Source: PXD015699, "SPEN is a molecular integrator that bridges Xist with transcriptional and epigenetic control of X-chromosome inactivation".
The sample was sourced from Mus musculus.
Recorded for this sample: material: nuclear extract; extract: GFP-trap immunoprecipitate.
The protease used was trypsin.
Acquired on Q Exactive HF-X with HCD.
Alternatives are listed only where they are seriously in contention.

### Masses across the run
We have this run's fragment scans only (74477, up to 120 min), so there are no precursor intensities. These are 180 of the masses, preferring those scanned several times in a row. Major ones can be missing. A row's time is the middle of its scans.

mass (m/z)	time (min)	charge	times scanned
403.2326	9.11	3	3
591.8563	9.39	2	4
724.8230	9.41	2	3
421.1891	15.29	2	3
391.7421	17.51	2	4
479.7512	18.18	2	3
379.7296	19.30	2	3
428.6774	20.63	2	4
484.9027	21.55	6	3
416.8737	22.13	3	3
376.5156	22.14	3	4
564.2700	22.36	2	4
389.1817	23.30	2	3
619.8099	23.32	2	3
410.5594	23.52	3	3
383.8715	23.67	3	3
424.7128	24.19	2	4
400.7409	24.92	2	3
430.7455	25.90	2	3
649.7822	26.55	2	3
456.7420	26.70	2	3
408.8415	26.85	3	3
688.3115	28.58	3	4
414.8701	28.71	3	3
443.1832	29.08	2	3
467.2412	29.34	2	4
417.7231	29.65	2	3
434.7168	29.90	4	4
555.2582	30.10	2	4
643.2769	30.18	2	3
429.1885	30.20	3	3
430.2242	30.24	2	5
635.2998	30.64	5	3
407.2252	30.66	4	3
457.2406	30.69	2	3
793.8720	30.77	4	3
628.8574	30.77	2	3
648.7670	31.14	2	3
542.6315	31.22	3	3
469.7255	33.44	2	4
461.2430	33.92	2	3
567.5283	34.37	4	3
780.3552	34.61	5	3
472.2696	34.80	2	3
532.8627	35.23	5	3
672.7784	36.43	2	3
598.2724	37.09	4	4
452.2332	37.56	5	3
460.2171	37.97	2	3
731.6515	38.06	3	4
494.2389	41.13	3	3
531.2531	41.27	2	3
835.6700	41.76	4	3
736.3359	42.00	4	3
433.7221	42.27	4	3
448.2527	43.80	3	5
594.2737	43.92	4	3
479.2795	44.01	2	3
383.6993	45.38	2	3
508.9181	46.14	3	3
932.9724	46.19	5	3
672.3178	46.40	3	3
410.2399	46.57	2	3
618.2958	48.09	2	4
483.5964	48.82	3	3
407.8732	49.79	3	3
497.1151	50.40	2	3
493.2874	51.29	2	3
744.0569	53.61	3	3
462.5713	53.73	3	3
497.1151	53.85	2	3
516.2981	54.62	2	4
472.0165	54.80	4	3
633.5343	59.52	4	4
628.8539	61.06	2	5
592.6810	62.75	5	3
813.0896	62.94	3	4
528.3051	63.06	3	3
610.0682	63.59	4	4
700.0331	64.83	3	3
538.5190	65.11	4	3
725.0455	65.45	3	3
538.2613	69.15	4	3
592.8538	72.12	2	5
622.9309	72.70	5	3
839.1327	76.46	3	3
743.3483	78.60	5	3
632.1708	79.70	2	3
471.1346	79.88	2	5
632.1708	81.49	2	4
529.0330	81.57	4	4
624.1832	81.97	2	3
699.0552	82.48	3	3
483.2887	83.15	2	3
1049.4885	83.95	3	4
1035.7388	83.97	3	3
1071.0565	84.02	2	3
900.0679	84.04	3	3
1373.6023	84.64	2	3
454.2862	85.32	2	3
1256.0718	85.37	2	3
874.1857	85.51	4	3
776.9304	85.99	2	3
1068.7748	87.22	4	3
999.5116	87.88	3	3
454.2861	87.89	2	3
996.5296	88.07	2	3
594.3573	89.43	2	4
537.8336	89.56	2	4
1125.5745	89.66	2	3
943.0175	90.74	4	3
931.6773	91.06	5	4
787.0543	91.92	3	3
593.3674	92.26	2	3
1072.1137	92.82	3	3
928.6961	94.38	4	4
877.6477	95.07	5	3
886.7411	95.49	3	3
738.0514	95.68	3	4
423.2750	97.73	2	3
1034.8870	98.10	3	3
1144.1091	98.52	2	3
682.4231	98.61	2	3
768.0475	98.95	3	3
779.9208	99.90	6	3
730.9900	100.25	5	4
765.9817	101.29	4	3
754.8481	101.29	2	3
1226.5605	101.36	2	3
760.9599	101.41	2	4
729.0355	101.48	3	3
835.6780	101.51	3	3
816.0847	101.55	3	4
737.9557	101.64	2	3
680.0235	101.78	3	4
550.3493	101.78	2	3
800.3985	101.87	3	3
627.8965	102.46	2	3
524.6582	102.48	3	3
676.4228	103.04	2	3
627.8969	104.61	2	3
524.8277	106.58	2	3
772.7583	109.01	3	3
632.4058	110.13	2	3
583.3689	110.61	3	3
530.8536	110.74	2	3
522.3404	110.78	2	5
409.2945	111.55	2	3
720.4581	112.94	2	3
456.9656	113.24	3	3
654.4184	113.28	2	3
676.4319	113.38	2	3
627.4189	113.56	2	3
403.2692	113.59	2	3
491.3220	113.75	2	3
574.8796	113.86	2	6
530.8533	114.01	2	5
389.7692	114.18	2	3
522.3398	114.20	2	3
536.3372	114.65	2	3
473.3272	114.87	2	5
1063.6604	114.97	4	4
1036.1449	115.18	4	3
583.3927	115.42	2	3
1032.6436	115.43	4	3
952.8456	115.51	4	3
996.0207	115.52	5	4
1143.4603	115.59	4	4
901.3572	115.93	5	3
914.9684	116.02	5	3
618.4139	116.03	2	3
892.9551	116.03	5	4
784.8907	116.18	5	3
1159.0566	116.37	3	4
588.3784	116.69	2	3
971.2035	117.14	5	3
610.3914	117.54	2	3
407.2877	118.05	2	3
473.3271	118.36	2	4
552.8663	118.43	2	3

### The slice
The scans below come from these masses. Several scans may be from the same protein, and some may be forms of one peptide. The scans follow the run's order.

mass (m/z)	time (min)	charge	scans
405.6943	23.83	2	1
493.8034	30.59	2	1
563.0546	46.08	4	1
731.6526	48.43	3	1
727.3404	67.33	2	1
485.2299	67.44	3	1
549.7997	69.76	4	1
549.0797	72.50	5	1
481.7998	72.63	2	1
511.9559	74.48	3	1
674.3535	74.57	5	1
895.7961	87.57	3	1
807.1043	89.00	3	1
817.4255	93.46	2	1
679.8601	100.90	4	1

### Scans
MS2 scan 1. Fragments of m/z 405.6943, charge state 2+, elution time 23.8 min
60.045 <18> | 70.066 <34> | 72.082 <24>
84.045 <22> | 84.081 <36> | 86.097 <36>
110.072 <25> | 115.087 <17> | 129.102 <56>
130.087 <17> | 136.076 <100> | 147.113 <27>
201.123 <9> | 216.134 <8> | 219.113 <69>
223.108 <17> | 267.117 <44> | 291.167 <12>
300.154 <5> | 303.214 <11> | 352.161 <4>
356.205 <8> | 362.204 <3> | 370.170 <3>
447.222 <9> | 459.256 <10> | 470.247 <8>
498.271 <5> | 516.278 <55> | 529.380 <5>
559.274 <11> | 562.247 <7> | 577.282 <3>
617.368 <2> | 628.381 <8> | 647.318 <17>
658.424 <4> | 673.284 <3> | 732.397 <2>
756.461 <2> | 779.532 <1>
Peak labels:
- imm. S, 60.045
- imm. P, 70.066
- imm. K-NH3, 84.081
- y1-H2O+, 129.102
- y1-NH3+, 130.087
- imm. Y, 136.076
- y1+, 147.113
- y2-H2O+, 216.134
- a2+, 267.117
- y3+, 291.167
- y4+, 362.204
- y5+, 459.256
- y6-H2O+, 498.271
- y6+, 516.278
- y7+, 647.318
Best match: YMGPAGSK
Assignment confidence: near certain, 99%
Competing matches: none
Source protein: DNA mismatch repair protein Msh2 (Msh2, P43247)
Apparently also in the isolation window: RAQNSELRIK (3+), giving b3+ 356.205, b4+ 470.247, y4+ 529.380, y5+ 658.424

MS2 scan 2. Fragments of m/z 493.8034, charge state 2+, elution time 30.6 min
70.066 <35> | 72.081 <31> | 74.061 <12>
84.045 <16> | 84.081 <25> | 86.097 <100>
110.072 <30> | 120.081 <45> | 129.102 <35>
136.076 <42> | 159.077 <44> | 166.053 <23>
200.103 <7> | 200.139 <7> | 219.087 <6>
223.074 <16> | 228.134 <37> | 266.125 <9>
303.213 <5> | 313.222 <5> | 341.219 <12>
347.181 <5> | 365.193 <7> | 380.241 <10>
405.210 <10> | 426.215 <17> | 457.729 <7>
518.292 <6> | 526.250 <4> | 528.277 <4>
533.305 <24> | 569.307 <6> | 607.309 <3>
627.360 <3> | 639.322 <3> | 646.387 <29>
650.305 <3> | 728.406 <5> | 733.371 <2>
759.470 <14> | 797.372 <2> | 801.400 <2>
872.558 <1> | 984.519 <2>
Peak labels:
- imm. T, 74.061
- imm. E-H2O, 84.045
- imm. K-NH3, 84.081
- imm. L/I, 86.097
- y1-H2O+, 129.102
- a3+, 200.139
- b3+, 228.134
- y2+, 303.213
- a4+, 313.222
- b4+, 341.219
- y6++, 380.241
- y4+, 533.305
- y5+, 646.387
- y6+, 759.470
- y7+, 872.558
Best match: GGILITERK
Assignment confidence: near certain, 99%
Competing matches: none
Source protein: DNA mismatch repair protein Msh2 (Msh2, P43247)

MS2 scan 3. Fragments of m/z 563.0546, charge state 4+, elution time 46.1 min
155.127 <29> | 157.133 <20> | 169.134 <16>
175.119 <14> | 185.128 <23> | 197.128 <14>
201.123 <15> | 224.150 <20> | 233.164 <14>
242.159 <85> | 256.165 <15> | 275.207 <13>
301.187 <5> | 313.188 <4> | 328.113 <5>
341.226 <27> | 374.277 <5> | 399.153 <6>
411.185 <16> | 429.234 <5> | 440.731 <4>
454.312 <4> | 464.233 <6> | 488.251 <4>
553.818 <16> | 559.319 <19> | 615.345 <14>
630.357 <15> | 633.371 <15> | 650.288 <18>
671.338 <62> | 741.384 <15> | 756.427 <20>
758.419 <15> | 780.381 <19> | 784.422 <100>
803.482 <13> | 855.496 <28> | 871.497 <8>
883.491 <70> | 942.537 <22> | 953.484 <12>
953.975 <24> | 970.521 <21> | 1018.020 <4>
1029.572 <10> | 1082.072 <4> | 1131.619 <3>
Peak labels:
- y2+, 275.207
- y3+, 374.277
- y11++, 615.345
- y5+, 633.371
- b5+, 650.288
- y7+, 803.482
- y9+, 1029.572
Best match: QSYRDLKEVTPEGLQMVKK
Assignment confidence: very likely, 90%
Competing matches: none
Source protein: Bifunctional phosphoribosylaminoimidazole carboxylase/phosphoribosylaminoimidazole succinocarboxamide synthetase (Paics, Q9DCL9)

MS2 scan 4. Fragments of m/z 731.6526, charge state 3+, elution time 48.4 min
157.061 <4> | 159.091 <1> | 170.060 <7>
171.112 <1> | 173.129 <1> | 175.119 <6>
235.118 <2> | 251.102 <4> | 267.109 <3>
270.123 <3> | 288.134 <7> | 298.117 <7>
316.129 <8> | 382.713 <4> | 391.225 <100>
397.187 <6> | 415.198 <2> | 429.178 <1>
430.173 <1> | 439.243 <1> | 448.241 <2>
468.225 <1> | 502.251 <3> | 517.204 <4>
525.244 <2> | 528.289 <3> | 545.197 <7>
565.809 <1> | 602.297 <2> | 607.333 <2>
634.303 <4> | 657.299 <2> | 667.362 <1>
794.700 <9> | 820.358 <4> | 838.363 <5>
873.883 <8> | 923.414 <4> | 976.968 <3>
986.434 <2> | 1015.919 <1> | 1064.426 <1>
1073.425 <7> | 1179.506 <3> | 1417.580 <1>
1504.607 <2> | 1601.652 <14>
Peak labels: -
Best match: unknown

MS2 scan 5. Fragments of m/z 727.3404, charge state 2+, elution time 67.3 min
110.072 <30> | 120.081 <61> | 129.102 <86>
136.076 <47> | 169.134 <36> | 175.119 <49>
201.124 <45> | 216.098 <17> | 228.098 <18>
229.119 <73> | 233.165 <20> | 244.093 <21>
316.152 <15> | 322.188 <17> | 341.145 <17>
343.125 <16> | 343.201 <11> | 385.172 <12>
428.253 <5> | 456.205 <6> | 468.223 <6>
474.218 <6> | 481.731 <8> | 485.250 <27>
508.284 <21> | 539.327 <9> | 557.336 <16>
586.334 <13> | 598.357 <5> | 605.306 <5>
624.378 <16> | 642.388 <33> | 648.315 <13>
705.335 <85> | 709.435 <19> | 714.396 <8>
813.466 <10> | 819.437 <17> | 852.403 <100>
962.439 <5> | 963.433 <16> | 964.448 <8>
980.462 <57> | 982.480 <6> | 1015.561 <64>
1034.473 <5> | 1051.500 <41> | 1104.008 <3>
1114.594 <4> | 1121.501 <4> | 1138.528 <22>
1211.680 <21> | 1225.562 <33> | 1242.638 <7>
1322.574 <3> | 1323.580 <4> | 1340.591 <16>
Peak labels:
- imm. F, 120.081
- imm. Y, 136.076
- y1+, 175.119
- a2+, 201.124
- b2+, 229.119
- b3+, 316.152
- y2+, 322.188
- b4-H2O+, 385.172
- b5-H2O+, 456.205
- y3-NH3+, 468.223
- b5+, 474.218
- y3+, 485.250
- y4+, 648.315
- y5+, 705.335
- y6+, 852.403
- y7-NH3+, 963.433
- y7+, 980.462
- y8-NH3+, 1034.473
- y8+, 1051.500
- y9-NH3+, 1121.501
- y9+, 1138.528
- y10+, 1225.562
- y11-H2O+, 1322.574
- y11-H2O+ 13C, 1323.580
- y11+, 1340.591
Best match: LDSSAQFGYYFR
Assignment confidence: near certain, 99%
Competing matches: none
Source protein: DNA mismatch repair protein Msh2 (Msh2, P43247)

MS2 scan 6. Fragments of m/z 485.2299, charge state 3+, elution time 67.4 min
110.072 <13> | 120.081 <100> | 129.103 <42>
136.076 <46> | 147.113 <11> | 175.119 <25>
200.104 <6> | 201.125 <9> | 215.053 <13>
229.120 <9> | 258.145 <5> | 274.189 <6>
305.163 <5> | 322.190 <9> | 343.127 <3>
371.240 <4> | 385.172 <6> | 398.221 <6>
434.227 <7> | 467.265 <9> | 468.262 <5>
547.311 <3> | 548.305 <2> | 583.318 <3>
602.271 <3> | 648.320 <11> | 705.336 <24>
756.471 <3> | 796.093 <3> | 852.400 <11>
The same neutral mass as scan 5, at another charge and at about the same time. Shared peaks include that scan's b2+, y1+, y2+, y4+, y5+ and y6+.
Peak labels:
- imm. F, 120.081
- imm. Y, 136.076
- y1+, 175.119
- int. AQ, 200.104
- a2+, 201.125
- b2+, 229.120
- y2-NH3+, 305.163
- y2+, 322.190
- b4-H2O+, 385.172
- b6+, 602.271
- y4+, 648.320
- y5+, 705.336
- y6+, 852.400
Best match: LDSSAQFGYYFR
Assignment confidence: near certain, 99%
Competing matches: none
Source protein: DNA mismatch repair protein Msh2 (Msh2, P43247)

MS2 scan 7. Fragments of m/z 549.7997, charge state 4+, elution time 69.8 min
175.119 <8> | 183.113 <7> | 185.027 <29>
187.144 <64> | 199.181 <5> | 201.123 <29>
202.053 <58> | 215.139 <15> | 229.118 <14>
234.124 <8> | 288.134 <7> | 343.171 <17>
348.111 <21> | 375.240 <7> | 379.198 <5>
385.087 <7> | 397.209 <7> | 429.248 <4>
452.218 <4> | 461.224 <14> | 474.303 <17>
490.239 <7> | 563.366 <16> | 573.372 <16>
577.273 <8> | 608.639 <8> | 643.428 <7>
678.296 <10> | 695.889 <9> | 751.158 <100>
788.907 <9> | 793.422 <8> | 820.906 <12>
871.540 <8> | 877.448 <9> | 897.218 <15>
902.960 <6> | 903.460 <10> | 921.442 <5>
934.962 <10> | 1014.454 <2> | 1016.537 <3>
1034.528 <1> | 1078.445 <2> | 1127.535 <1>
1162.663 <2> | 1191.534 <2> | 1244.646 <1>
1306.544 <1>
Peak labels:
- y3++, 187.144
- b3+, 343.171
- b8-H2O++, 452.218
- b8++, 461.224
- b4+, 490.239
- b5+, 577.273
- b15+++, 608.639
- y5+, 643.428
- y11++, 695.889
- y7+, 871.540
- b15-H2O++, 903.460
- b8+, 921.442
- b17-H2O++, 1016.537
- b9+, 1034.528
- y9+, 1162.663
Best match: RADFSTKDIYQDLNRLLK
Assignment confidence: near certain, 99%
Competing matches: none
Source protein: DNA mismatch repair protein Msh2 (Msh2, P43247)

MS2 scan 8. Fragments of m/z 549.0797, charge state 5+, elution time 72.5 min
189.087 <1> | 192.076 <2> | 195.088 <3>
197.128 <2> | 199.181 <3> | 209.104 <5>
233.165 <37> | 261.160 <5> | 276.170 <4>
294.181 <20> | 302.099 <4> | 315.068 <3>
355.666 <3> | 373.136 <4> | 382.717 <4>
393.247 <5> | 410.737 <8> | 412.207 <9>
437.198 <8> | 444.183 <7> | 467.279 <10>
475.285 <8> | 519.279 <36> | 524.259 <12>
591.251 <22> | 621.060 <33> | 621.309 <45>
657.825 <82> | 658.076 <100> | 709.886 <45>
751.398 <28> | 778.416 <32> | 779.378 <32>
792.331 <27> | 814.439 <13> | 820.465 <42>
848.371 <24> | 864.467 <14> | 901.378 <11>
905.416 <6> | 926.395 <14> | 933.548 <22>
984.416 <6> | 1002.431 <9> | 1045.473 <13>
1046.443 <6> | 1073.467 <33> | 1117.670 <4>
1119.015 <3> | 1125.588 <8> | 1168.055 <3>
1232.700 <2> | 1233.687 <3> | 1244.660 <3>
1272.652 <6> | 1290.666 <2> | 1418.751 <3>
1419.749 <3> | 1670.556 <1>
Peak labels:
- y3++, 197.128
- a2+, 233.165
- b2+, 261.160
- y2-H2O+, 276.170
- y2+, 294.181
- int. GED, 302.099
- int. GEDA, 373.136
- y3+, 393.247
- y7++, 410.737
- int. DRGD, 444.183
- y8++, 467.279
- y14+++, 519.279
- y13++, 709.886
- y14++, 778.416
- y7+, 820.465
- b15++, 848.371
- y8+, 933.548
- y10+, 1117.670
- y11+, 1232.700
- y13+, 1418.751
- y13+ 13C, 1419.749
Best match: LFDRGDFYTAHGEDALLAAREVFK
Assignment confidence: very likely, 90%
Competing matches: none
Source protein: DNA mismatch repair protein Msh2 (Msh2, P43247)

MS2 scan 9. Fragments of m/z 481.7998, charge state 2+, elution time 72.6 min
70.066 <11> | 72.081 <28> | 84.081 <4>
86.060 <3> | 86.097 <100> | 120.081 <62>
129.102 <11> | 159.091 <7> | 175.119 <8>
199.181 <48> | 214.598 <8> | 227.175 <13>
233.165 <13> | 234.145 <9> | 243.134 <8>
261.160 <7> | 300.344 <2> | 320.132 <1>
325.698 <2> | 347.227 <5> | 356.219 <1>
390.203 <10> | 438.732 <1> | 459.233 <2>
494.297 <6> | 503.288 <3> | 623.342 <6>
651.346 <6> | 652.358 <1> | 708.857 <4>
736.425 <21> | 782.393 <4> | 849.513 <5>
Peak labels:
- imm. K-NH3, 84.081
- imm. L/I, 86.097
- imm. F, 120.081
- y1-H2O+, 129.102
- a2+, 199.181
- b2+, 227.175
- int. FL-CO, 233.165
- y2+, 234.145
- int. LE, 243.134
- int. FL, 261.160
- y3+, 347.227
- int. ILE, 356.219
- int. LEF, 390.203
- y4+, 494.297
- int. ILEF, 503.288
- y5+, 623.342
- y6+, 736.425
- y7+, 849.513
Best match: IILEFLSK
Assignment confidence: near certain, 99%
Competing matches: none
Source protein: DNA mismatch repair protein Msh2 (Msh2, P43247)

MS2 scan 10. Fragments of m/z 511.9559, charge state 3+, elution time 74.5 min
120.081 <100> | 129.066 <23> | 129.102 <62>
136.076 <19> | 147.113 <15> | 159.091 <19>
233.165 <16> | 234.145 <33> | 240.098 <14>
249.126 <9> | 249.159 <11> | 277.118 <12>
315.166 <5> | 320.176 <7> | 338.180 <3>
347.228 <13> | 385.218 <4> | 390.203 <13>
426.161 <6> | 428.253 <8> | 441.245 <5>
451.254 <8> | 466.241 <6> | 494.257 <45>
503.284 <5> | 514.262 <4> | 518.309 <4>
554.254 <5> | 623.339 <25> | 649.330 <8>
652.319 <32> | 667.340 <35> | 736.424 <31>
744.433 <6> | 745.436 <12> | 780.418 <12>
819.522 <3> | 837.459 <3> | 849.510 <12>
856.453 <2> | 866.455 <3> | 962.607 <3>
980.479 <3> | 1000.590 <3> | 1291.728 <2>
Relative to scan 9, this peptide measures about 571.26 Da heavier. Recurring here: that scan's y2+, y3+, y5+, y6+ and y7+.
Peak labels:
- imm. F, 120.081
- y1-H2O+, 129.102
- y1+, 147.113
- y2+, 234.145
- b2-H2O+, 240.098
- int. EF, 277.118
- int. GEK, 315.166
- y3+, 347.228
- int. LEF, 390.203
- b4-H2O+, 426.161
- int. GEKI, 428.253
- int. ILEF, 503.284
- b5-H2O+, 554.254
- y5+, 623.339
- b6-H2O+, 667.340
- y6+, 736.424
- b7-H2O+, 780.418
- y7+, 849.510
Best match: EQGEKIILEFLSK
Assignment confidence: near certain, 99%
Competing matches: none
Source protein: DNA mismatch repair protein Msh2 (Msh2, P43247)

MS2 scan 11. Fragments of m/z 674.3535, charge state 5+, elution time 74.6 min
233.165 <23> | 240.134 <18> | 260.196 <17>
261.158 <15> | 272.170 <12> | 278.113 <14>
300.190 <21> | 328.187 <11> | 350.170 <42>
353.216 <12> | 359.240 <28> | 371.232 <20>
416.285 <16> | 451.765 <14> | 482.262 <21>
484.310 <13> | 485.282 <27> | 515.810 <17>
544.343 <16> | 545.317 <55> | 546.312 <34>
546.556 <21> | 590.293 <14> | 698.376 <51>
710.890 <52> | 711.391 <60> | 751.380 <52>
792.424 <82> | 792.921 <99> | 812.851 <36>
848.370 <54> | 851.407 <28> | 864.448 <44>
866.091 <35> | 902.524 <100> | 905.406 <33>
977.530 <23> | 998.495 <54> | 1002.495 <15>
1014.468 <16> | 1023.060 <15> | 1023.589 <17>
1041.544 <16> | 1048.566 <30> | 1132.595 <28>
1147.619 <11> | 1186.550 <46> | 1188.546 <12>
Compared with scan 8, this peptide measures about 626.37 Da heavier. The peaks in common include that scan's b2+ and b15++. Shifted by that mass, divided by the ion's charge: that scan's y13++ to 1023.060 (y19++ here).
Peak labels:
- a2+, 233.165
- y2+, 260.196
- b2+, 261.158
- y4+, 416.285
- y5+, 544.343
- b14++, 812.851
- b15++, 848.370
- b7+, 851.407
- b8+, 1014.468
- y19++, 1023.060
- b10+, 1186.550
Best match: LFDRGDFYTAHGEDALLAAREVFKTQGVIK
Assignment confidence: very likely, 90%
Competing matches: none
Source protein: DNA mismatch repair protein Msh2 (Msh2, P43247)

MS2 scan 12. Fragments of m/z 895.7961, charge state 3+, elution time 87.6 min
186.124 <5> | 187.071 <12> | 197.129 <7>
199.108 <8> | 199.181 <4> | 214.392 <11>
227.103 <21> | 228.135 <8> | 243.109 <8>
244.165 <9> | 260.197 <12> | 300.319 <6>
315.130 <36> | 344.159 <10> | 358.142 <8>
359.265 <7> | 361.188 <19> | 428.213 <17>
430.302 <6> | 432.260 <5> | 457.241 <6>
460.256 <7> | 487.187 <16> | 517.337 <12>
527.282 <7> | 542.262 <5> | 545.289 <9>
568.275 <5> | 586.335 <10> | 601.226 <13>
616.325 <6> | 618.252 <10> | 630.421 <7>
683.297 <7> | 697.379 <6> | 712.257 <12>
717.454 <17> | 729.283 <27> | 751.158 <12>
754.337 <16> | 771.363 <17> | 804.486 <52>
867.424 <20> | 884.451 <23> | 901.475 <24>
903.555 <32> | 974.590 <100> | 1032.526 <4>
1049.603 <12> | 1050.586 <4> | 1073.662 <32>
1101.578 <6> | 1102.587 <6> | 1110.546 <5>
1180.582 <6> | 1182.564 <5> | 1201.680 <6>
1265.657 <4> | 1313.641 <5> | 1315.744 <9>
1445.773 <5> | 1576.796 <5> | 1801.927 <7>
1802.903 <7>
Peak labels:
- b2+, 187.071
- int. PE-CO, 199.108
- int. PE, 227.103
- int. IN, 228.135
- int. NQ, 243.109
- y2+, 260.197
- b3+, 315.130
- int. NSAA, 344.159
- int. PEM, 358.142
- y3+, 359.265
- b4+, 428.213
- y4+, 430.302
- int. PEME, 487.187
- y5+, 517.337
- b5+, 542.262
- int. PEMEN, 601.226
- y6+, 630.421
- b7-NH3+, 683.297
- y7+, 717.454
- b8-NH3+, 754.337
- b8+, 771.363
- y8+, 804.486
- b9-NH3+, 867.424
- b9+, 884.451
- y17++, 901.475
- y9+, 903.555
- y10+, 974.590
- y11+, 1073.662
- b11+, 1110.546
- y13+, 1315.744
- y17+, 1801.927
Best match: GEQINSAALPEMENQVAVSSLSAVIK
Assignment confidence: near certain, 99%
Competing matches: none
Source protein: DNA mismatch repair protein Msh2 (Msh2, P43247)

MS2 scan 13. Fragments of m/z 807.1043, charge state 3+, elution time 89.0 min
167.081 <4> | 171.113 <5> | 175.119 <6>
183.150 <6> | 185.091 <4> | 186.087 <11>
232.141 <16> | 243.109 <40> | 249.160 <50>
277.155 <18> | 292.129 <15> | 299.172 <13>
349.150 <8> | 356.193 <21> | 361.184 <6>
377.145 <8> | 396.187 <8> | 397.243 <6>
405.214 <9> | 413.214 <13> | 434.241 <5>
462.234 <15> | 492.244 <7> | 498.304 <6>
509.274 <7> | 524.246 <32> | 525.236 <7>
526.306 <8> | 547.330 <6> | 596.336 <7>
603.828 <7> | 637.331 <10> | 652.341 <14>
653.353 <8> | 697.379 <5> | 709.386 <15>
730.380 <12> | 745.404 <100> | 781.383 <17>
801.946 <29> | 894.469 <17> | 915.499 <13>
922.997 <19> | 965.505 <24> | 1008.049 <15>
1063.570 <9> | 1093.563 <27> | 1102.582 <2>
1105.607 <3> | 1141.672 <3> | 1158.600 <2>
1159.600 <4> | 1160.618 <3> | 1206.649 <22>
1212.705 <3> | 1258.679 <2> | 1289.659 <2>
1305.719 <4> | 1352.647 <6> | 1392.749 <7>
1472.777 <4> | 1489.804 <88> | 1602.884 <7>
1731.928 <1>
Peak labels:
- int. PS-H2O, 167.081
- int. GI, 171.113
- y1+, 175.119
- int. PS, 185.091
- int. QG, 186.087
- y2+, 232.141
- int. NQ, 243.109
- a2+, 249.160
- b2+, 277.155
- int. YQ, 292.129
- int. QGI, 299.172
- int. YQG, 349.150
- int. INQ, 356.193
- y3+, 361.184
- int. LPSV, 397.243
- b3+, 405.214
- int. QGIN, 413.214
- a4+, 434.241
- b4+, 462.234
- y4+, 524.246
- int. PSVIQA, 596.336
- y10++, 603.828
- y5+, 652.341
- y13++, 745.404
- y6+, 781.383
- y14++, 801.946
- y7+, 894.469
- y16++, 922.997
- y8+, 965.505
- y18++, 1008.049
- y19-NH3++, 1063.570
- y9+, 1093.563
- y10+, 1206.649
- y11+, 1305.719
- y12+, 1392.749
- y13-NH3+, 1472.777
- y13+, 1489.804
- y14+, 1602.884
Best match: LYQGINQLPSVIQALEKYEGR
Assignment confidence: near certain, 99%
Competing matches: none
Source protein: DNA mismatch repair protein Msh2 (Msh2, P43247)

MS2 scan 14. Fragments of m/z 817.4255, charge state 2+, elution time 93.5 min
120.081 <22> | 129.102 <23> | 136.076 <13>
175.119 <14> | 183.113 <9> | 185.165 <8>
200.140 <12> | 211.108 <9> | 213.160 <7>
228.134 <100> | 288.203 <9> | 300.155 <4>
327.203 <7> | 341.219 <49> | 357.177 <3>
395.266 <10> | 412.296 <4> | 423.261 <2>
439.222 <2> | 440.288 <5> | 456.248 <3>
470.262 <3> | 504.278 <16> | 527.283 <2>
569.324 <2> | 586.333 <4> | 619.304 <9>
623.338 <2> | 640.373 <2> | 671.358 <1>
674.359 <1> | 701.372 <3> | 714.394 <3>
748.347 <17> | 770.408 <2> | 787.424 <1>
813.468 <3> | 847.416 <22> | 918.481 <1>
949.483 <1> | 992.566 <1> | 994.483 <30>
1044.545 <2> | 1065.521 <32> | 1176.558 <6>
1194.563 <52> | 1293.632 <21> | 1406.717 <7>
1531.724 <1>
Peak labels:
- imm. F, 120.081
- y1+, 175.119
- int. LV-CO, 185.165
- a2+, 200.140
- b2-NH3+, 211.108
- int. LV, 213.160
- b2+, 228.134
- y2+, 288.203
- int. VEA, 300.155
- int. NLV, 327.203
- b3+, 341.219
- b4-NH3+, 423.261
- b4+, 440.288
- int. NLVE, 456.248
- y4+, 504.278
- b5+, 569.324
- y5+, 619.304
- b6-NH3+, 623.338
- y6+, 748.347
- b7-NH3+, 770.408
- y7+, 847.416
- y8+, 994.483
- y9+, 1065.521
- y10-H2O+, 1176.558
- y10+, 1194.563
- y11+, 1293.632
- y12+, 1406.717
Best match: LNLVEAFVEDSELR
Assignment confidence: near certain, 99%
Competing matches: none
Source protein: DNA mismatch repair protein Msh2 (Msh2, P43247)

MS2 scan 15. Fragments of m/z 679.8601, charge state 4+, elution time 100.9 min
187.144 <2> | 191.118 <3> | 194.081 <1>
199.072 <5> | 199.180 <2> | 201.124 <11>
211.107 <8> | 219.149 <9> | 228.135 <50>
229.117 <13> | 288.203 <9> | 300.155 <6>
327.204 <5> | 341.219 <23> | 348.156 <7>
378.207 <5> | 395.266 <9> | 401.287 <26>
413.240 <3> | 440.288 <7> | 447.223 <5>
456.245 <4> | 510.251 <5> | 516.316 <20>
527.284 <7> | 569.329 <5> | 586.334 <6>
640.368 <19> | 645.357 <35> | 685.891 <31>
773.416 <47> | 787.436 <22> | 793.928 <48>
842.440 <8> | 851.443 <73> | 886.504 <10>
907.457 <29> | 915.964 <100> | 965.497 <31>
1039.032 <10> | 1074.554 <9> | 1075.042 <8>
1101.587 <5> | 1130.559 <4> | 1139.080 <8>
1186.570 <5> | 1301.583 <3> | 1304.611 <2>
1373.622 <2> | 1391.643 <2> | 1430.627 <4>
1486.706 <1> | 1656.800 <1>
Against scan 14, the neutral mass is about 1082.57 Da heavier. Shared peaks include scan 14's b2+, b3+, b4+, b5+ and y2+.
Peak labels:
- int. SL, 201.124
- b2-NH3+, 211.107
- b2+, 228.135
- int. VE, 229.117
- y2+, 288.203
- int. VEA, 300.155
- int. NLV, 327.204
- b3+, 341.219
- int. EAF, 348.156
- y6-H2O++, 378.207
- y3+, 401.287
- int. LVEA, 413.240
- b4+, 440.288
- int. VEAF, 447.223
- int. NLVE, 456.245
- y4+, 516.316
- b5+, 569.329
- b6+, 640.368
- y5+, 645.357
- y11++, 685.891
- y6+, 773.416
- b7+, 787.436
- y13++, 793.928
- y14-H2O++, 842.440
- y14++, 851.443
- b8+, 886.504
- b16-NH3++, 907.457
- b16++, 915.964
- y16++, 965.497
- y17++, 1039.032
- y18++, 1074.554
- y9+, 1101.587
- y19++, 1139.080
Best match: LNLVEAFVEDSELRQSLQEDLLR
Assignment confidence: near certain, 99%
Competing matches: none
Source protein: DNA mismatch repair protein Msh2 (Msh2, P43247)

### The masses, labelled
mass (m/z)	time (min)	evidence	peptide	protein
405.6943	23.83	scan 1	YMGPAGSK	Msh2
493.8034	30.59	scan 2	GGILITERK	Msh2
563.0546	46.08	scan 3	QSYRDLKEVTPEGLQMVKK	Paics
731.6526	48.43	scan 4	not assigned	-
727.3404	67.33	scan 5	LDSSAQFGYYFR	Msh2
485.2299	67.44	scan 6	LDSSAQFGYYFR	Msh2
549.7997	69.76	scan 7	RADFSTKDIYQDLNRLLK	Msh2
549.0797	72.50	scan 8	LFDRGDFYTAHGEDALLAAREVFK	Msh2
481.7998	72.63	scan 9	IILEFLSK	Msh2
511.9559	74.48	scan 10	EQGEKIILEFLSK	Msh2
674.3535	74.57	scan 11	LFDRGDFYTAHGEDALLAAREVFKTQGVIK	Msh2
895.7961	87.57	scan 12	GEQINSAALPEMENQVAVSSLSAVIK	Msh2
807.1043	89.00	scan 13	LYQGINQLPSVIQALEKYEGR	Msh2
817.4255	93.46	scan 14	LNLVEAFVEDSELR	Msh2
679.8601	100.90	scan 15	LNLVEAFVEDSELRQSLQEDLLR	Msh2

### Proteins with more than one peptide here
- Scans 1, 2, 5, 6, 7, 8, 9, 10, 11, 12, 13, 14 and 15: 12 peptides of DNA mismatch repair protein Msh2 (Msh2, P43247). These scans cover residues 36-73, 220-246, 250-275, 360-382, 407-427, 513-524 and 878-890 of its 935 residues.